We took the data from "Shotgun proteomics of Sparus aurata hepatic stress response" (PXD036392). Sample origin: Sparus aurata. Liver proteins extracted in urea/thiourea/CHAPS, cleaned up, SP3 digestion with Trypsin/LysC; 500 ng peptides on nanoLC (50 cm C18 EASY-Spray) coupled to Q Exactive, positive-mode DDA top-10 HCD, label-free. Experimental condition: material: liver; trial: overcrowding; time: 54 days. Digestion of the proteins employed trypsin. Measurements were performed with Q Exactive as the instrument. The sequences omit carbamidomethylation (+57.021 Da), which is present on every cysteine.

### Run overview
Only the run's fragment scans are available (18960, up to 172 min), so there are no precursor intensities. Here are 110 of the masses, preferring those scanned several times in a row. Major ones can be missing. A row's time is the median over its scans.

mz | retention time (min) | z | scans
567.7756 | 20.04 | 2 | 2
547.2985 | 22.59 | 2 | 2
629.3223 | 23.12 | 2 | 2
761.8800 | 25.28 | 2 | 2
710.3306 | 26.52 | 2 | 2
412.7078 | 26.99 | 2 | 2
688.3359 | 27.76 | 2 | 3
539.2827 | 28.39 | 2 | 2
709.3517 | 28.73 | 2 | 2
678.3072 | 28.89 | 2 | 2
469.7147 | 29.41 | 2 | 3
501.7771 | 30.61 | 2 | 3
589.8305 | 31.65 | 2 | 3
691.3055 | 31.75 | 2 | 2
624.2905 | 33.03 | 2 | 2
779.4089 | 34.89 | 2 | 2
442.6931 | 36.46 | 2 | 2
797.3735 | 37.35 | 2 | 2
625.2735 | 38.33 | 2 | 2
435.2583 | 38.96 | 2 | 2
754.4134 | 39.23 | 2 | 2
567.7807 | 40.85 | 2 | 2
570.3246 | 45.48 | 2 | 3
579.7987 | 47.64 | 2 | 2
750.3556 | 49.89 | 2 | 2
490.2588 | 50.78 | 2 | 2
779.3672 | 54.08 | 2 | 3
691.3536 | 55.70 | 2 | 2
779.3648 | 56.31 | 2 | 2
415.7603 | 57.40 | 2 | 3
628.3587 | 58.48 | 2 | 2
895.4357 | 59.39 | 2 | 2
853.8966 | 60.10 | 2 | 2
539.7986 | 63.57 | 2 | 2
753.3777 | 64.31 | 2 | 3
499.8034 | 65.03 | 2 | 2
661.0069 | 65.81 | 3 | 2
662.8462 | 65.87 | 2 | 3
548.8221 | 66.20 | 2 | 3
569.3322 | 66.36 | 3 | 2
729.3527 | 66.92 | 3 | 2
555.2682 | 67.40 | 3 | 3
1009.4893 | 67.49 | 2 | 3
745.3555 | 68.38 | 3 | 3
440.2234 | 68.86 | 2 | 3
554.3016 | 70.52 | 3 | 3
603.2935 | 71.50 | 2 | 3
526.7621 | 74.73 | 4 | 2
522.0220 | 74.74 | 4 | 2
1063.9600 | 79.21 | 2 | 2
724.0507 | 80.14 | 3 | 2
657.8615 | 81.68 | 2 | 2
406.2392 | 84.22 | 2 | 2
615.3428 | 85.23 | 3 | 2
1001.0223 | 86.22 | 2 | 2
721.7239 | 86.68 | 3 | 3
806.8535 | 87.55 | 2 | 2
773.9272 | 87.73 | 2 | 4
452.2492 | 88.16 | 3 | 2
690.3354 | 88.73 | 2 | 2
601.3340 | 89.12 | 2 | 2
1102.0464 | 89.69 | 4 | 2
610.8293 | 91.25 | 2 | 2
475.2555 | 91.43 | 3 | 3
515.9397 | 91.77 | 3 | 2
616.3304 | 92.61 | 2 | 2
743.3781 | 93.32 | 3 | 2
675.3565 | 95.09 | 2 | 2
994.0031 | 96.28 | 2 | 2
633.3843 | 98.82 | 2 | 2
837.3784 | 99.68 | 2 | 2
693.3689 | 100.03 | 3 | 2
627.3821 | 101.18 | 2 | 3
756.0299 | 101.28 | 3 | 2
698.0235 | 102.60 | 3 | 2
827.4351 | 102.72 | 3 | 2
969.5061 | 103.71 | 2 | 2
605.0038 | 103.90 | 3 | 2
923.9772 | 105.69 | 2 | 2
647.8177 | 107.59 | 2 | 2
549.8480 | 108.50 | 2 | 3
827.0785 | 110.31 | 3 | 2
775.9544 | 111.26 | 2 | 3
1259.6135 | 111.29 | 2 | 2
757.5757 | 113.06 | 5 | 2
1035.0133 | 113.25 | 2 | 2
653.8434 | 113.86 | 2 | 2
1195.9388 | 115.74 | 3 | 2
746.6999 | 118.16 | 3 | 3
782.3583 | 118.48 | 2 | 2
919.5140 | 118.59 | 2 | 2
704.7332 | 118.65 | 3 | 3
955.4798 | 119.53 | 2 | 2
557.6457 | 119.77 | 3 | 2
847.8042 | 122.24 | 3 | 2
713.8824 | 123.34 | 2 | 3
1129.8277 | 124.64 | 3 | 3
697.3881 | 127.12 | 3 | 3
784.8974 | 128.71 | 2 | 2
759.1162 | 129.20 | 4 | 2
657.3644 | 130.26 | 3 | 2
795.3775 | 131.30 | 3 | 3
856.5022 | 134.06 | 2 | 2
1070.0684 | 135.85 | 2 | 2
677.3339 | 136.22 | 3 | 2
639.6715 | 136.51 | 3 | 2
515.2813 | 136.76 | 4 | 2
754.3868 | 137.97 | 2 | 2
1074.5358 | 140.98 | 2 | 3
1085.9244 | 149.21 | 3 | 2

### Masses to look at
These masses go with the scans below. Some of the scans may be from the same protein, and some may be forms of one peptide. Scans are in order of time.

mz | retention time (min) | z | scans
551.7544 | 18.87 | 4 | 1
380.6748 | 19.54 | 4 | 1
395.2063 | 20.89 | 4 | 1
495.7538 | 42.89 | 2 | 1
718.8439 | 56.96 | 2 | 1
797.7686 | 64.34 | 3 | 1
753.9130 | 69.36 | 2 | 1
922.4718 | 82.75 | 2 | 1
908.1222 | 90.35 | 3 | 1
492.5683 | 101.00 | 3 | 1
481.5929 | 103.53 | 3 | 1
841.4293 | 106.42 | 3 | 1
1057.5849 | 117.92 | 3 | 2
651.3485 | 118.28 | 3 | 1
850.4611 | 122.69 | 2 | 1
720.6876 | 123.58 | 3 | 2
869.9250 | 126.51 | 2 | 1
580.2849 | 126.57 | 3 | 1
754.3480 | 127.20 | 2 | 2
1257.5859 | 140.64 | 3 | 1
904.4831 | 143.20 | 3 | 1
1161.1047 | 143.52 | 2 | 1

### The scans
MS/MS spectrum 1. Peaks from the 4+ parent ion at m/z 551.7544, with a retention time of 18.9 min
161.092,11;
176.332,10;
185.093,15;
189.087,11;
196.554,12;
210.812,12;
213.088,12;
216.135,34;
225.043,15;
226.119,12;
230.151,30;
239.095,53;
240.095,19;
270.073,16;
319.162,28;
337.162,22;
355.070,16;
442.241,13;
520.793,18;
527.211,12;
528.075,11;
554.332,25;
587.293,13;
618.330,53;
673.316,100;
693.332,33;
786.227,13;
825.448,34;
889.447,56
Candidates:
#1 NGDSSETKPDAAETKPAADGDK [0.60]
From: A kinase (PRKA) anchor protein 8-like (akap8l, A0A671TD72), if the peptide is right
Ions assigned: 270.07: b3-NH3, 319.16: y3, 337.16: y7++, 527.21: int PAADGD, 587.29: y12++, 673.32: y7, 693.33: y14++

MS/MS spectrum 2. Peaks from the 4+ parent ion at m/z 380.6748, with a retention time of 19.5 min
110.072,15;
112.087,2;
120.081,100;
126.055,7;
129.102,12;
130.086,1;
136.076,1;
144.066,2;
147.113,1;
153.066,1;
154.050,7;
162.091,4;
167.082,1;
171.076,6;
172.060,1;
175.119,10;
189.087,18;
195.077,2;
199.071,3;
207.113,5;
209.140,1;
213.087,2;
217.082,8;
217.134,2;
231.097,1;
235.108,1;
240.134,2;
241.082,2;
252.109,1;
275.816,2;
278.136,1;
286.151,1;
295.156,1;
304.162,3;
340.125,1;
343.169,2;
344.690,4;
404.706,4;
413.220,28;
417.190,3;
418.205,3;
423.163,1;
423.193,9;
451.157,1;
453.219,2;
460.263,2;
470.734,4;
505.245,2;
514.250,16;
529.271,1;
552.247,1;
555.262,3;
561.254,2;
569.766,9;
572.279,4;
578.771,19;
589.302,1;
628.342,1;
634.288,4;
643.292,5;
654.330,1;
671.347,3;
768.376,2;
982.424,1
Candidates:
#1 FSEESDHVERER [0.99]
From: Hemopexin (hpxa, A0A671W147)
Ions assigned: 110.07: imm(H), 112.09: imm(R-NH3), 120.08: imm(F), 175.12: y1, 189.09: int SE-CO, 199.07: int SE-H2O, 207.11: a2, 217.08: int SE, 235.11: b2, 275.82: y6+++, 286.15: y2-H2O, 295.16: y4++, 304.16: y2, 340.13: int SDH, 343.17: y8+++, 344.69: y5++, 404.71: y6-NH3++, 413.22: y6++, 460.26: y3, 470.73: y7++, 505.25: y8-H2O++, 514.25: y8++, 569.77: y9-H2O++, 572.28: y4-NH3, 578.77: y9++, 589.30: y4, 634.29: y10-H2O++, 643.29: y10++, 671.35: y5-NH3

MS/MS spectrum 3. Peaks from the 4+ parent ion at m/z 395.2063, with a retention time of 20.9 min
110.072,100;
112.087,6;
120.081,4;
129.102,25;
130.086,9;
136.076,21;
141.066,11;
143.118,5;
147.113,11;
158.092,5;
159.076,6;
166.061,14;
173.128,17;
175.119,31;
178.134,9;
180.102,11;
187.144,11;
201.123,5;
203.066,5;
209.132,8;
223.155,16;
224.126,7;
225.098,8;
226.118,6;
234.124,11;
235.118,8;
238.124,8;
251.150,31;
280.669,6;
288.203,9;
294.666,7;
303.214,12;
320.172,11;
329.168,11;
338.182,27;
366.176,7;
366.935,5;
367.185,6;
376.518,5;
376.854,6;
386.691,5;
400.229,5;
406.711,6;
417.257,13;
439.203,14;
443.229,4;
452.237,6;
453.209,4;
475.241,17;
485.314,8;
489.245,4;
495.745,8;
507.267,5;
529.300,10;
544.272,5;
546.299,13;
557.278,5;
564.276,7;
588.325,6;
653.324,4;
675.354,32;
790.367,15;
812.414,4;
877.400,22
Candidates:
#1 LHSIHLSDEENKR [0.99]
From: 6-pyruvoyl tetrahydrobiopterin synthase (PTS, A0A671V752)
Ions assigned: 110.07: imm(H), 112.09: imm(R-NH3), 158.09: y1-NH3, 173.13: int SI-CO, 175.12: y1, 201.12: int SI, 203.07: int SD, 209.13: y3++, 223.16: a2, 225.10: int HS, 251.15: b2, 294.67: b5++, 303.21: y2, 320.17: b3-H2O, 329.17: y5-H2O++, 338.18: b3, 366.94: y12++++, 367.19: y12++++ 13C, 376.52: y9+++, 376.85: y9+++ 13C, 400.23: y3-NH3, 417.26: y3, 439.20: y7++, 452.24: b8++, 453.21: int HLSD, 475.24: int HSIH, 495.75: y8++, 546.30: y4, 564.28: y9++, 588.33: b5, 790.37: y6, 877.40: y7

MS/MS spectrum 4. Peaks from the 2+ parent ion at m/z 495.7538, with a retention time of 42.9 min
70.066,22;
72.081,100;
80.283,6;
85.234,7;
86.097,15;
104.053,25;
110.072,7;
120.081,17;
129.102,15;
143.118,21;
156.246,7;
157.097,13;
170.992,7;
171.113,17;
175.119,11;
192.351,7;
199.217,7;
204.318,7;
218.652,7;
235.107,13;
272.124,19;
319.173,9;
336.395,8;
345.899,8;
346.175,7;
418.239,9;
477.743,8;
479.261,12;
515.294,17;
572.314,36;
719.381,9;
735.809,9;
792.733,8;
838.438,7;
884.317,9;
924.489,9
Candidates:
#1 VGDFGPVSGR [0.99]
From: Cathepsin Z (CTSZ, A0A671YI65)
Ions assigned: 70.07: imm(P), 72.08: imm(V), 120.08: imm(F), 129.10: a2, 157.10: b2, 175.12: y1, 272.12: b3, 319.17: y3, 418.24: y4, 515.29: y5, 572.31: y6, 719.38: y7

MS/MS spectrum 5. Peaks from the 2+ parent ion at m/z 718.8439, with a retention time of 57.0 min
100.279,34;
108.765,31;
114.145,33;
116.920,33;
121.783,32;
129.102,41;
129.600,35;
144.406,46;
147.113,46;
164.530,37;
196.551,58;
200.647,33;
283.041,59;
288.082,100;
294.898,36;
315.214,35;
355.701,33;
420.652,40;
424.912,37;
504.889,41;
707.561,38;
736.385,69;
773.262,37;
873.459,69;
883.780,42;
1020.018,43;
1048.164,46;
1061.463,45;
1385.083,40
Candidates:
#1 GDDIYHFNVQTK [0.90]
From: Hemopexin (hpxa, A0A671W147)
Ions assigned: 129.10: y1-H2O, 147.11: y1, 288.08: b3, 736.39: y6, 873.46: y7, 1061.46: b9

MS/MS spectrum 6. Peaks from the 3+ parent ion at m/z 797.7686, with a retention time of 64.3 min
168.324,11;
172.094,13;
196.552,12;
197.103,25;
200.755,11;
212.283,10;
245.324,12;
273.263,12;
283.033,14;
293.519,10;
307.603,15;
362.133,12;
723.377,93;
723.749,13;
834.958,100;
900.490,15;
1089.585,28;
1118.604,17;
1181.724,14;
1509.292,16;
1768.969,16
Candidates:
#1 GRPPLSDPGVPVYRPATLNTQR [0.60]
From: Choline dehydrogenase (CHDH, A0A671YNX8), if the peptide is right
Ions assigned: 197.10: b2-NH3, 723.38: b7, 834.96: y15++, 900.49: y8, 1089.59: y20++

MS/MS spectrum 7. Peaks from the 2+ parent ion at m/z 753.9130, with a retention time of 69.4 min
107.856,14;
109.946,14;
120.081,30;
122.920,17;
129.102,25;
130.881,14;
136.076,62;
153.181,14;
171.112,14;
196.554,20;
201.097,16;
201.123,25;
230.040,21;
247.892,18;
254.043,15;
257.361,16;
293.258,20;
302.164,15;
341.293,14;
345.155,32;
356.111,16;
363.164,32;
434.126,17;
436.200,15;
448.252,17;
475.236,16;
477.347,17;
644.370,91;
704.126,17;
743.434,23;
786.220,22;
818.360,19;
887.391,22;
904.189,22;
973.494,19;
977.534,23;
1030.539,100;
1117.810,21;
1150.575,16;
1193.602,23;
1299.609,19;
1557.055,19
Candidates:
#1 LSLDTSFVPNTGKK [0.90]
From: Non-selective voltage-gated ion channel VDAC3 (vdac3, A0A671YLW9)
Ions assigned: 120.08: imm(F), 129.10: y1-H2O, 201.12: b2, 644.37: y6, 743.43: y7, 977.53: y9, 1193.60: y11

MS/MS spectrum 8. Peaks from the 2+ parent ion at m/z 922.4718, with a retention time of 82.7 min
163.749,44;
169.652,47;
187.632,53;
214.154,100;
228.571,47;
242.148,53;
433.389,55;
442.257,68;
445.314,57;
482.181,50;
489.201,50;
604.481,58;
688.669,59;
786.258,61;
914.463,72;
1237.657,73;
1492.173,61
Candidates:
#1 QIMSFGSGYGGNSLLGKK [0.60]
From: phosphoenolpyruvate carboxykinase (GTP) (LOC115570473, A0A671VLK4), if the peptide is right
Ions assigned: 214.15: a2, 242.15: b2, 445.31: y4, 1237.66: y13

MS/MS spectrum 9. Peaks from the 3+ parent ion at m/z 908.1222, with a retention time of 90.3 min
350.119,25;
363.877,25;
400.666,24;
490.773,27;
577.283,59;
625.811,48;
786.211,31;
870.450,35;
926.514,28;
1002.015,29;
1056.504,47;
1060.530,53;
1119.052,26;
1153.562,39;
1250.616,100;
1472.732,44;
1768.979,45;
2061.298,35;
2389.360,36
Candidates:
#1 LSSSIDPYDRQPLPPPSSAAAYYAR [0.60]
From: RNA-binding protein 14 (LOC115590315, A0A671VF54), if the peptide is right
Ions assigned: 577.28: y11++, 625.81: y12++, 1056.50: y10, 1060.53: y19++, 1153.56: y11, 1250.62: y12, 1472.73: b13

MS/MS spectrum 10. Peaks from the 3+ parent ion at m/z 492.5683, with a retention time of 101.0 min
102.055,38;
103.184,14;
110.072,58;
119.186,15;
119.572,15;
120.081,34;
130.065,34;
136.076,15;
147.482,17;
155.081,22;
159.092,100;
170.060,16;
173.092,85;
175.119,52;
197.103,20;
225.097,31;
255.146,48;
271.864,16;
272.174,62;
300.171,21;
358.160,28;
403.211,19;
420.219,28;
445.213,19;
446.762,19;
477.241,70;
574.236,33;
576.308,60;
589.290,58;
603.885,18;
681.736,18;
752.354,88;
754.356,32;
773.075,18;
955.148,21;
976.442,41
Candidates:
#1 AEWLSHYWMPR [0.99]
From: Asparagine synthetase [glutamine-hydrolyzing] (ASNS, A0A671WEI7)
Ions assigned: 102.06: imm(E), 110.07: imm(H), 136.08: imm(Y), 159.09: imm(W), 173.09: a2, 175.12: y1, 197.10: int SH-CO, 225.10: int SH, 255.15: y2-NH3, 272.17: y2, 300.17: int WL, 403.21: y3, 445.21: y6++, 589.29: y4, 752.35: y5, 976.44: y7

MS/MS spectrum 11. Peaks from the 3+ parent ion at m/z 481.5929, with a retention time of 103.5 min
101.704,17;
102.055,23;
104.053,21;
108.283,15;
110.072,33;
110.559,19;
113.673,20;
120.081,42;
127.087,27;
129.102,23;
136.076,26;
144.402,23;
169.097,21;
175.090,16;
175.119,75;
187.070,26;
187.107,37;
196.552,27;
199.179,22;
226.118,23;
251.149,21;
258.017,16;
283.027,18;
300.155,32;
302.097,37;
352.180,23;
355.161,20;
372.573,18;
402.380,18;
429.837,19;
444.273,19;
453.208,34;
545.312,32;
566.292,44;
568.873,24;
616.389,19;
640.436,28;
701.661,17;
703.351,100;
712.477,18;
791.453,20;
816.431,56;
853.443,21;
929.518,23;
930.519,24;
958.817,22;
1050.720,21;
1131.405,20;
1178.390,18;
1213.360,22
Candidates:
#1 VDGEILLHLYDR [0.99]
From: Asparagine synthetase [glutamine-hydrolyzing] (ASNS, A0A671WEI7)
Ions assigned: 102.06: imm(E), 110.07: imm(H), 136.08: imm(Y), 175.12: y1, 187.11: a2, 300.16: int GEI, 302.10: int DGE, 352.18: y5++, 453.21: y3, 566.29: y4, 703.35: y5, 816.43: y6, 929.52: y7, 930.52: y7 13C

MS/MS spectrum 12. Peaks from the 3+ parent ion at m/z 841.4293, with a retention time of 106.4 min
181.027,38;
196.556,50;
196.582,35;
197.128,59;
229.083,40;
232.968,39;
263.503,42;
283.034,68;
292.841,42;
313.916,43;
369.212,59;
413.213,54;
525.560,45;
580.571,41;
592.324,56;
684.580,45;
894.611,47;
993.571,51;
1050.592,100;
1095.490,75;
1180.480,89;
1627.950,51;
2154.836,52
Candidates:
#1 HNLVQTEDSAVFMGPASIIVHEK [0.60]
From: Elastase 2 like (LOC115584357, A0A671X6W7), if the peptide is right
Ions assigned: 369.21: int PASI, 413.21: y3, 592.32: b5, 993.57: y9, 1050.59: y10

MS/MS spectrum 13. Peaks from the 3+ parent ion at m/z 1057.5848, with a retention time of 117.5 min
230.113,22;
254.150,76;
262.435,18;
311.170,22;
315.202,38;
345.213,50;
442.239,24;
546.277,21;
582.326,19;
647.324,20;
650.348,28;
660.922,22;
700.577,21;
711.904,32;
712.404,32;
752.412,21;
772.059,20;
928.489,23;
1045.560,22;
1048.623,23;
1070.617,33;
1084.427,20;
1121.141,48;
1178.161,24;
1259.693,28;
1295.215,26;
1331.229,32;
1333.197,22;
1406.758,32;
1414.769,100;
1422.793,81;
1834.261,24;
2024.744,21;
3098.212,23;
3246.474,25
Candidates:
#1 LTGAPAAAYNPQGLRPAVPPASPPLIFASPTK [0.90]
From: Cytochrome c oxidase subunit 7A2-like, mitochondrial (LOC115596200, A0A671XYV0)
Ions assigned: 230.11: int TGA, 254.15: b3-H2O, 311.17: int APAA, 345.21: y3, 582.33: b7, 650.35: y6, 711.90: y14++, 712.40: y14++ 13C, 1070.62: y10, 1121.14: y22++, 1178.16: y23++, 1259.69: y24++, 1295.22: y25++, 1414.77: y28++, 1422.79: y14

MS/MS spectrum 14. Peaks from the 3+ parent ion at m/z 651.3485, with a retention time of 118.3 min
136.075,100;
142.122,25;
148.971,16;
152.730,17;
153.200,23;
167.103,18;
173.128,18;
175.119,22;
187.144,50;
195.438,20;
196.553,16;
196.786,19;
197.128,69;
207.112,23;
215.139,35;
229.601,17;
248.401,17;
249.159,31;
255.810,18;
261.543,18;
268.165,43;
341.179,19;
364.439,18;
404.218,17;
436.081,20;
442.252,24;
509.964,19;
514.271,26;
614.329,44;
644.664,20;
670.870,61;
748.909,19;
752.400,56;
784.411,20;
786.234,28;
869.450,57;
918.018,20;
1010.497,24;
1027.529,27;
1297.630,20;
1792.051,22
Candidates:
#1 LTAYYLSLPEEMRIPR [0.90]
From: Asparagine synthetase [glutamine-hydrolyzing] (ASNS, A0A671WEI7)
Ions assigned: 136.08: imm(Y), 175.12: y1, 187.14: a2, 197.13: b2-H2O, 215.14: b2, 268.17: b3-H2O, 514.27: y8++, 614.33: y10++, 670.87: y11++, 752.40: y12++, 784.41: y6-NH3, 869.45: y14++, 1027.53: y8

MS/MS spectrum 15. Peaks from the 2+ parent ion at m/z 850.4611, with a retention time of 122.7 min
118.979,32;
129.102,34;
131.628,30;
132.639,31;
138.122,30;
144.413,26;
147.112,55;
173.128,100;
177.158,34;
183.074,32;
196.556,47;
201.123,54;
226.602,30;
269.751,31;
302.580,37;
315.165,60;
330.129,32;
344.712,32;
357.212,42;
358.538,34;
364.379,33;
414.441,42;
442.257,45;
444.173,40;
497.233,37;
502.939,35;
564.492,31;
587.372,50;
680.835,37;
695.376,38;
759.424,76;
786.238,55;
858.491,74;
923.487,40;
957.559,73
Candidates:
#1 SINAEEVVVGDLVEVK [0.90]
From: Sodium/potassium-transporting ATPase subunit alpha (ATP1A1, A0A671YXN3)
Ions assigned: 129.10: y1-H2O, 147.11: y1, 173.13: a2, 201.12: b2, 315.17: b3, 330.13: int AEE, 357.21: y3-H2O, 444.17: int NAEE, 497.23: b5-H2O, 587.37: y5, 759.42: y7, 858.49: y8, 923.49: b9-H2O, 957.56: y9

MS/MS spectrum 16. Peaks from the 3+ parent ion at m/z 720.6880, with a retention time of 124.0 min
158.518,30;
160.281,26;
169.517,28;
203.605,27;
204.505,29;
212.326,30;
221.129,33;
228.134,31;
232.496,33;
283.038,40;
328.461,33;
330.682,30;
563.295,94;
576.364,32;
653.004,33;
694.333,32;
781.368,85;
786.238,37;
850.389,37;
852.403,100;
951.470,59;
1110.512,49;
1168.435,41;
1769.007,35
Candidates:
#1 YGVQVTDSPYVVASMGVMTR [0.90]
From: phosphoenolpyruvate carboxykinase (GTP) (LOC115570473, A0A671VLK4)
Ions assigned: 228.13: int VQ, 563.30: y5, 694.33: y6, 781.37: y7, 850.39: b8, 852.40: y8, 951.47: y9, 1110.51: b10

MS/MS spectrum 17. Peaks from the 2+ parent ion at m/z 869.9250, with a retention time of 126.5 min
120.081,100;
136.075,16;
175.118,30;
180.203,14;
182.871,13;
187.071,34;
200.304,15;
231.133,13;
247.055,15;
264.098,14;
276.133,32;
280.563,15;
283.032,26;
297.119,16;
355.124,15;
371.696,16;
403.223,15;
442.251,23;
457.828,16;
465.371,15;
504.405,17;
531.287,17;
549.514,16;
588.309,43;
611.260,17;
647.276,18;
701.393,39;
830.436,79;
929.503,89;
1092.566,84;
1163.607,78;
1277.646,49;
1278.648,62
Candidates:
#1 DAFQNAYVELGGLGER [0.99]
From: Sodium/potassium-transporting ATPase subunit alpha (ATP1A1, A0A671YXN3)
Ions assigned: 120.08: imm(F), 136.08: imm(Y), 175.12: y1, 187.07: b2, 276.13: int FQ, 531.29: y5, 588.31: y6, 647.28: b6, 701.39: y7, 830.44: y8, 929.50: y9, 1092.57: y10, 1163.61: y11, 1277.65: y12, 1278.65: y12 13C

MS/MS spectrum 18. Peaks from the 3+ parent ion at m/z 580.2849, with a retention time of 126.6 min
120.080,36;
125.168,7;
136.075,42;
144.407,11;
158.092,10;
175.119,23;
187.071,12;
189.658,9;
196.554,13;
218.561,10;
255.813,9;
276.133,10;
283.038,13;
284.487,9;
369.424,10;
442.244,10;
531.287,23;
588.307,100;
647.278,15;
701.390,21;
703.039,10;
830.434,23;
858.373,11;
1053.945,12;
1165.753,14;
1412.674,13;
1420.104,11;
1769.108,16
The same neutral mass as scan 17, in a different charge state and at about the same time. Recurring here: that scan's b2, b6, y1, y5, y6, y7 and y8.
Candidates:
#1 DAFQNAYVELGGLGER [0.90]
From: Sodium/potassium-transporting ATPase subunit alpha (ATP1A1, A0A671YXN3)
Ions assigned: 120.08: imm(F), 136.08: imm(Y), 158.09: y1-NH3, 175.12: y1, 187.07: b2, 276.13: int FQ, 531.29: y5, 588.31: y6, 647.28: b6, 701.39: y7, 830.43: y8

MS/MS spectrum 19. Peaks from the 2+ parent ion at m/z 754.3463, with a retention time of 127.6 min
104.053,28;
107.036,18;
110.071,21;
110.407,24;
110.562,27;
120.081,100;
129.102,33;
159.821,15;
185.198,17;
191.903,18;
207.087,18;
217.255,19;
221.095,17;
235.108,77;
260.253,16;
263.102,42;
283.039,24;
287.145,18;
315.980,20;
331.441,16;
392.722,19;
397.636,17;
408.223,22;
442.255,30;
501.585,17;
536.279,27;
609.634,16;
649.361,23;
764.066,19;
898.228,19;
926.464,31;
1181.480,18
Candidates:
#1 DFFGDNYIQNFK [0.90]
From: Ribokinase (RBKS, A0A671TPA2)
Ions assigned: 120.08: imm(F), 129.10: y1-H2O, 235.11: a2, 263.10: b2, 408.22: y3, 536.28: y4, 649.36: y5, 926.46: y7

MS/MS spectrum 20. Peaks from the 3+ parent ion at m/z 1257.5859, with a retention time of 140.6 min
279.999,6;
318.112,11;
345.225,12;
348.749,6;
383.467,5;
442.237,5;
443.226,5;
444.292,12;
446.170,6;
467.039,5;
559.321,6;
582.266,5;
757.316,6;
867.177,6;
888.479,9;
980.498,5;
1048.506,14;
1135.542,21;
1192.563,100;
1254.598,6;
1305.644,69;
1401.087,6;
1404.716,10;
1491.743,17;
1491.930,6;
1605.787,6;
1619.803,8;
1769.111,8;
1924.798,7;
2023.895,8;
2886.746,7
Candidates:
#1 DMAQLSEVHPGNYGFYDVQQSVIGSCSLEDVAVR [0.90]
From: D-serine dehydratase (zgc:162816, A0A671YLA9)
Ions assigned: 318.11: b3, 345.23: y3, 443.23: int VQQS, 444.29: y4, 446.17: b4, 559.32: y5, 757.32: b7-H2O, 888.48: y8, 1048.51: y9, 1135.54: y10, 1192.56: y11, 1305.64: y12, 1404.72: y13, 1491.74: y14, 1619.80: y15, 2023.90: b18

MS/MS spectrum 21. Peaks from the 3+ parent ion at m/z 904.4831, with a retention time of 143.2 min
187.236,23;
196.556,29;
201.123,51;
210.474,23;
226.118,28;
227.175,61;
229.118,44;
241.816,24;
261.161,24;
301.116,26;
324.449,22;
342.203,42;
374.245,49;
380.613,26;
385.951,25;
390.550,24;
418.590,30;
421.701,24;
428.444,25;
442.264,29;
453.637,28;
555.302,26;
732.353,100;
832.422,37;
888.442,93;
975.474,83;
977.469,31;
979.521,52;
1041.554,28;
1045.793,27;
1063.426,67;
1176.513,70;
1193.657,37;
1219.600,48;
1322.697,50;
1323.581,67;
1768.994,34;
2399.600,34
Candidates:
#1 EVILSGGAINSPQLLMLSGVGNADDLK [0.90]
From: Choline dehydrogenase (CHDH, A0A671YNX8)
Ions assigned: 201.12: a2, 229.12: b2, 301.12: int NAD, 342.20: b3, 732.35: y7, 888.44: y9, 975.47: y10, 1041.55: b11, 1219.60: y12
Likely co-fragmented peptide: ILFIFIDSDVDDNQR, charge 2, m/z 905.46; its peaks: 227.18: b2, 374.25: b3, 1063.43: y9, 1176.51: y10, 1323.58: y11

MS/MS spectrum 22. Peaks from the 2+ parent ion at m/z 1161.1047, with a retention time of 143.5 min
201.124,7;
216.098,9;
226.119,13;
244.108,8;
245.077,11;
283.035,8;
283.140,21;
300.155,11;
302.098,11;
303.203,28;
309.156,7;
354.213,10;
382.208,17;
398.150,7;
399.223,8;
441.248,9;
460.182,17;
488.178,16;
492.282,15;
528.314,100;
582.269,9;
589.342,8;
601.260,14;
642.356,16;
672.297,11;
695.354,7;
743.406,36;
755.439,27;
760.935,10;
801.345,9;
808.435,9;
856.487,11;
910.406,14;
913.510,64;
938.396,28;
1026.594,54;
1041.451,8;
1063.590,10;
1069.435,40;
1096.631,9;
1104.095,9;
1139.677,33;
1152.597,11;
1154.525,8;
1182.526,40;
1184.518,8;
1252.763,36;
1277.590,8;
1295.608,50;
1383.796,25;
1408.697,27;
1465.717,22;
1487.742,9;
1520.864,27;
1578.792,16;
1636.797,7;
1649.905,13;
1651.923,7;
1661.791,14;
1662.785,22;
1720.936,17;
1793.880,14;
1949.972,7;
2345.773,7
Candidates:
#1 DEGWLAEHMLILGITNPQGVK [0.99]
From: phosphoenolpyruvate carboxykinase (GTP) (LOC115570473, A0A671VLK4)
Ions assigned: 216.10: int TN, 226.12: int PQ, 244.11: int GW, 245.08: b2, 283.14: int PQG, 302.10: b3, 303.20: y3, 382.21: int PQGV, 398.15: int EHM, 460.18: a4, 488.18: b4, 528.31: y5, 601.26: b5, 642.36: y6, 672.30: b6, 743.41: y7, 760.94: y14++, 801.35: b7, 856.49: y8, 910.41: a8, 913.51: y9, 938.40: b8, 1026.59: y10, 1041.45: a9, 1069.44: b9, 1139.68: y11, 1152.60: precursor-NH3++, 1154.53: a10, 1182.53: b10, 1252.76: y12, 1277.59: b11-H2O, 1295.61: b11, 1383.80: y13, 1408.70: b12, 1465.72: b13, 1520.86: y14, 1578.79: b14, 1649.91: y15, 1720.94: y16, 1793.88: b16

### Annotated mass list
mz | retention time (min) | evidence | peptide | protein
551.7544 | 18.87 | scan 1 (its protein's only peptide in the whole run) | NGDSSETKPDAAETKPAADGDK (uncertain) | akap8l, if the peptide is right (rests on one peptide)
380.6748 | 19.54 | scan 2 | FSEESDHVERER | hpxa
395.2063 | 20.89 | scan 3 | LHSIHLSDEENKR | PTS
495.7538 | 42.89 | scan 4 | VGDFGPVSGR | CTSZ
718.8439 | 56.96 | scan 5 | GDDIYHFNVQTK | hpxa
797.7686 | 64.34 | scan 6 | GRPPLSDPGVPVYRPATLNTQR (uncertain) | CHDH, if the peptide is right
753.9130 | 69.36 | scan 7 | LSLDTSFVPNTGKK | vdac3
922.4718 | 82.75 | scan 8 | QIMSFGSGYGGNSLLGKK (uncertain) | phosphoenolpyruvate carboxykinase (GTP) (A0A671VLK4), if the peptide is right
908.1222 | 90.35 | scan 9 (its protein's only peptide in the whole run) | LSSSIDPYDRQPLPPPSSAAAYYAR (uncertain) | RNA-binding protein 14 (A0A671VF54), if the peptide is right (rests on one peptide)
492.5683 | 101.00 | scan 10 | AEWLSHYWMPR | ASNS
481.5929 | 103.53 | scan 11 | VDGEILLHLYDR | ASNS
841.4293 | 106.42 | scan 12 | HNLVQTEDSAVFMGPASIIVHEK (uncertain) | Elastase 2 like (A0A671X6W7), if the peptide is right
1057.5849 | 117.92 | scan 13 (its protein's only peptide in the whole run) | LTGAPAAAYNPQGLRPAVPPASPPLIFASPTK | Cytochrome c oxidase subunit 7A2-like, mitochondrial (A0A671XYV0) (rests on one peptide)
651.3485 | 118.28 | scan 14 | LTAYYLSLPEEMRIPR | ASNS
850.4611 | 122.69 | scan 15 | SINAEEVVVGDLVEVK | ATP1A1
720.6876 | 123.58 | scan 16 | YGVQVTDSPYVVASMGVMTR | phosphoenolpyruvate carboxykinase (GTP) (A0A671VLK4)
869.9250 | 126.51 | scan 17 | DAFQNAYVELGGLGER | ATP1A1
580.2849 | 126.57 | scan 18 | DAFQNAYVELGGLGER | ATP1A1
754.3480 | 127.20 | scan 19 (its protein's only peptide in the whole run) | DFFGDNYIQNFK | RBKS (rests on one peptide)
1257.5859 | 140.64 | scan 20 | DMAQLSEVHPGNYGFYDVQQSVIGSCSLEDVAVR | D-serine dehydratase (A0A671YLA9)
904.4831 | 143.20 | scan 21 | EVILSGGAINSPQLLMLSGVGNADDLK | CHDH
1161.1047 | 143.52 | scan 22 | DEGWLAEHMLILGITNPQGVK | phosphoenolpyruvate carboxykinase (GTP) (A0A671VLK4)

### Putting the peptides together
- Scans 2 and 5: 2 peptides of Hemopexin (hpxa, A0A671W147). These scans cover residues 154-165 and 224-235 of its 425 residues.
- Scans 10, 11 and 14: 3 peptides of Asparagine synthetase [glutamine-hydrolyzing] (ASNS, A0A671WEI7). These scans cover residues 96-107, 425-440 and 530-540 of its 561 residues.
- Scans 15, 17 and 18: 2 peptides of Sodium/potassium-transporting ATPase subunit alpha (ATP1A1, A0A671YXN3). These scans cover residues 178-193 and 535-550 of its 1022 residues.
- Scans 16 and 22: 2 peptides of phosphoenolpyruvate carboxykinase (GTP) (LOC115570473, A0A671VLK4). These scans cover residues 168-187 and 270-290 of its 627 residues. Scan 8 may belong here too.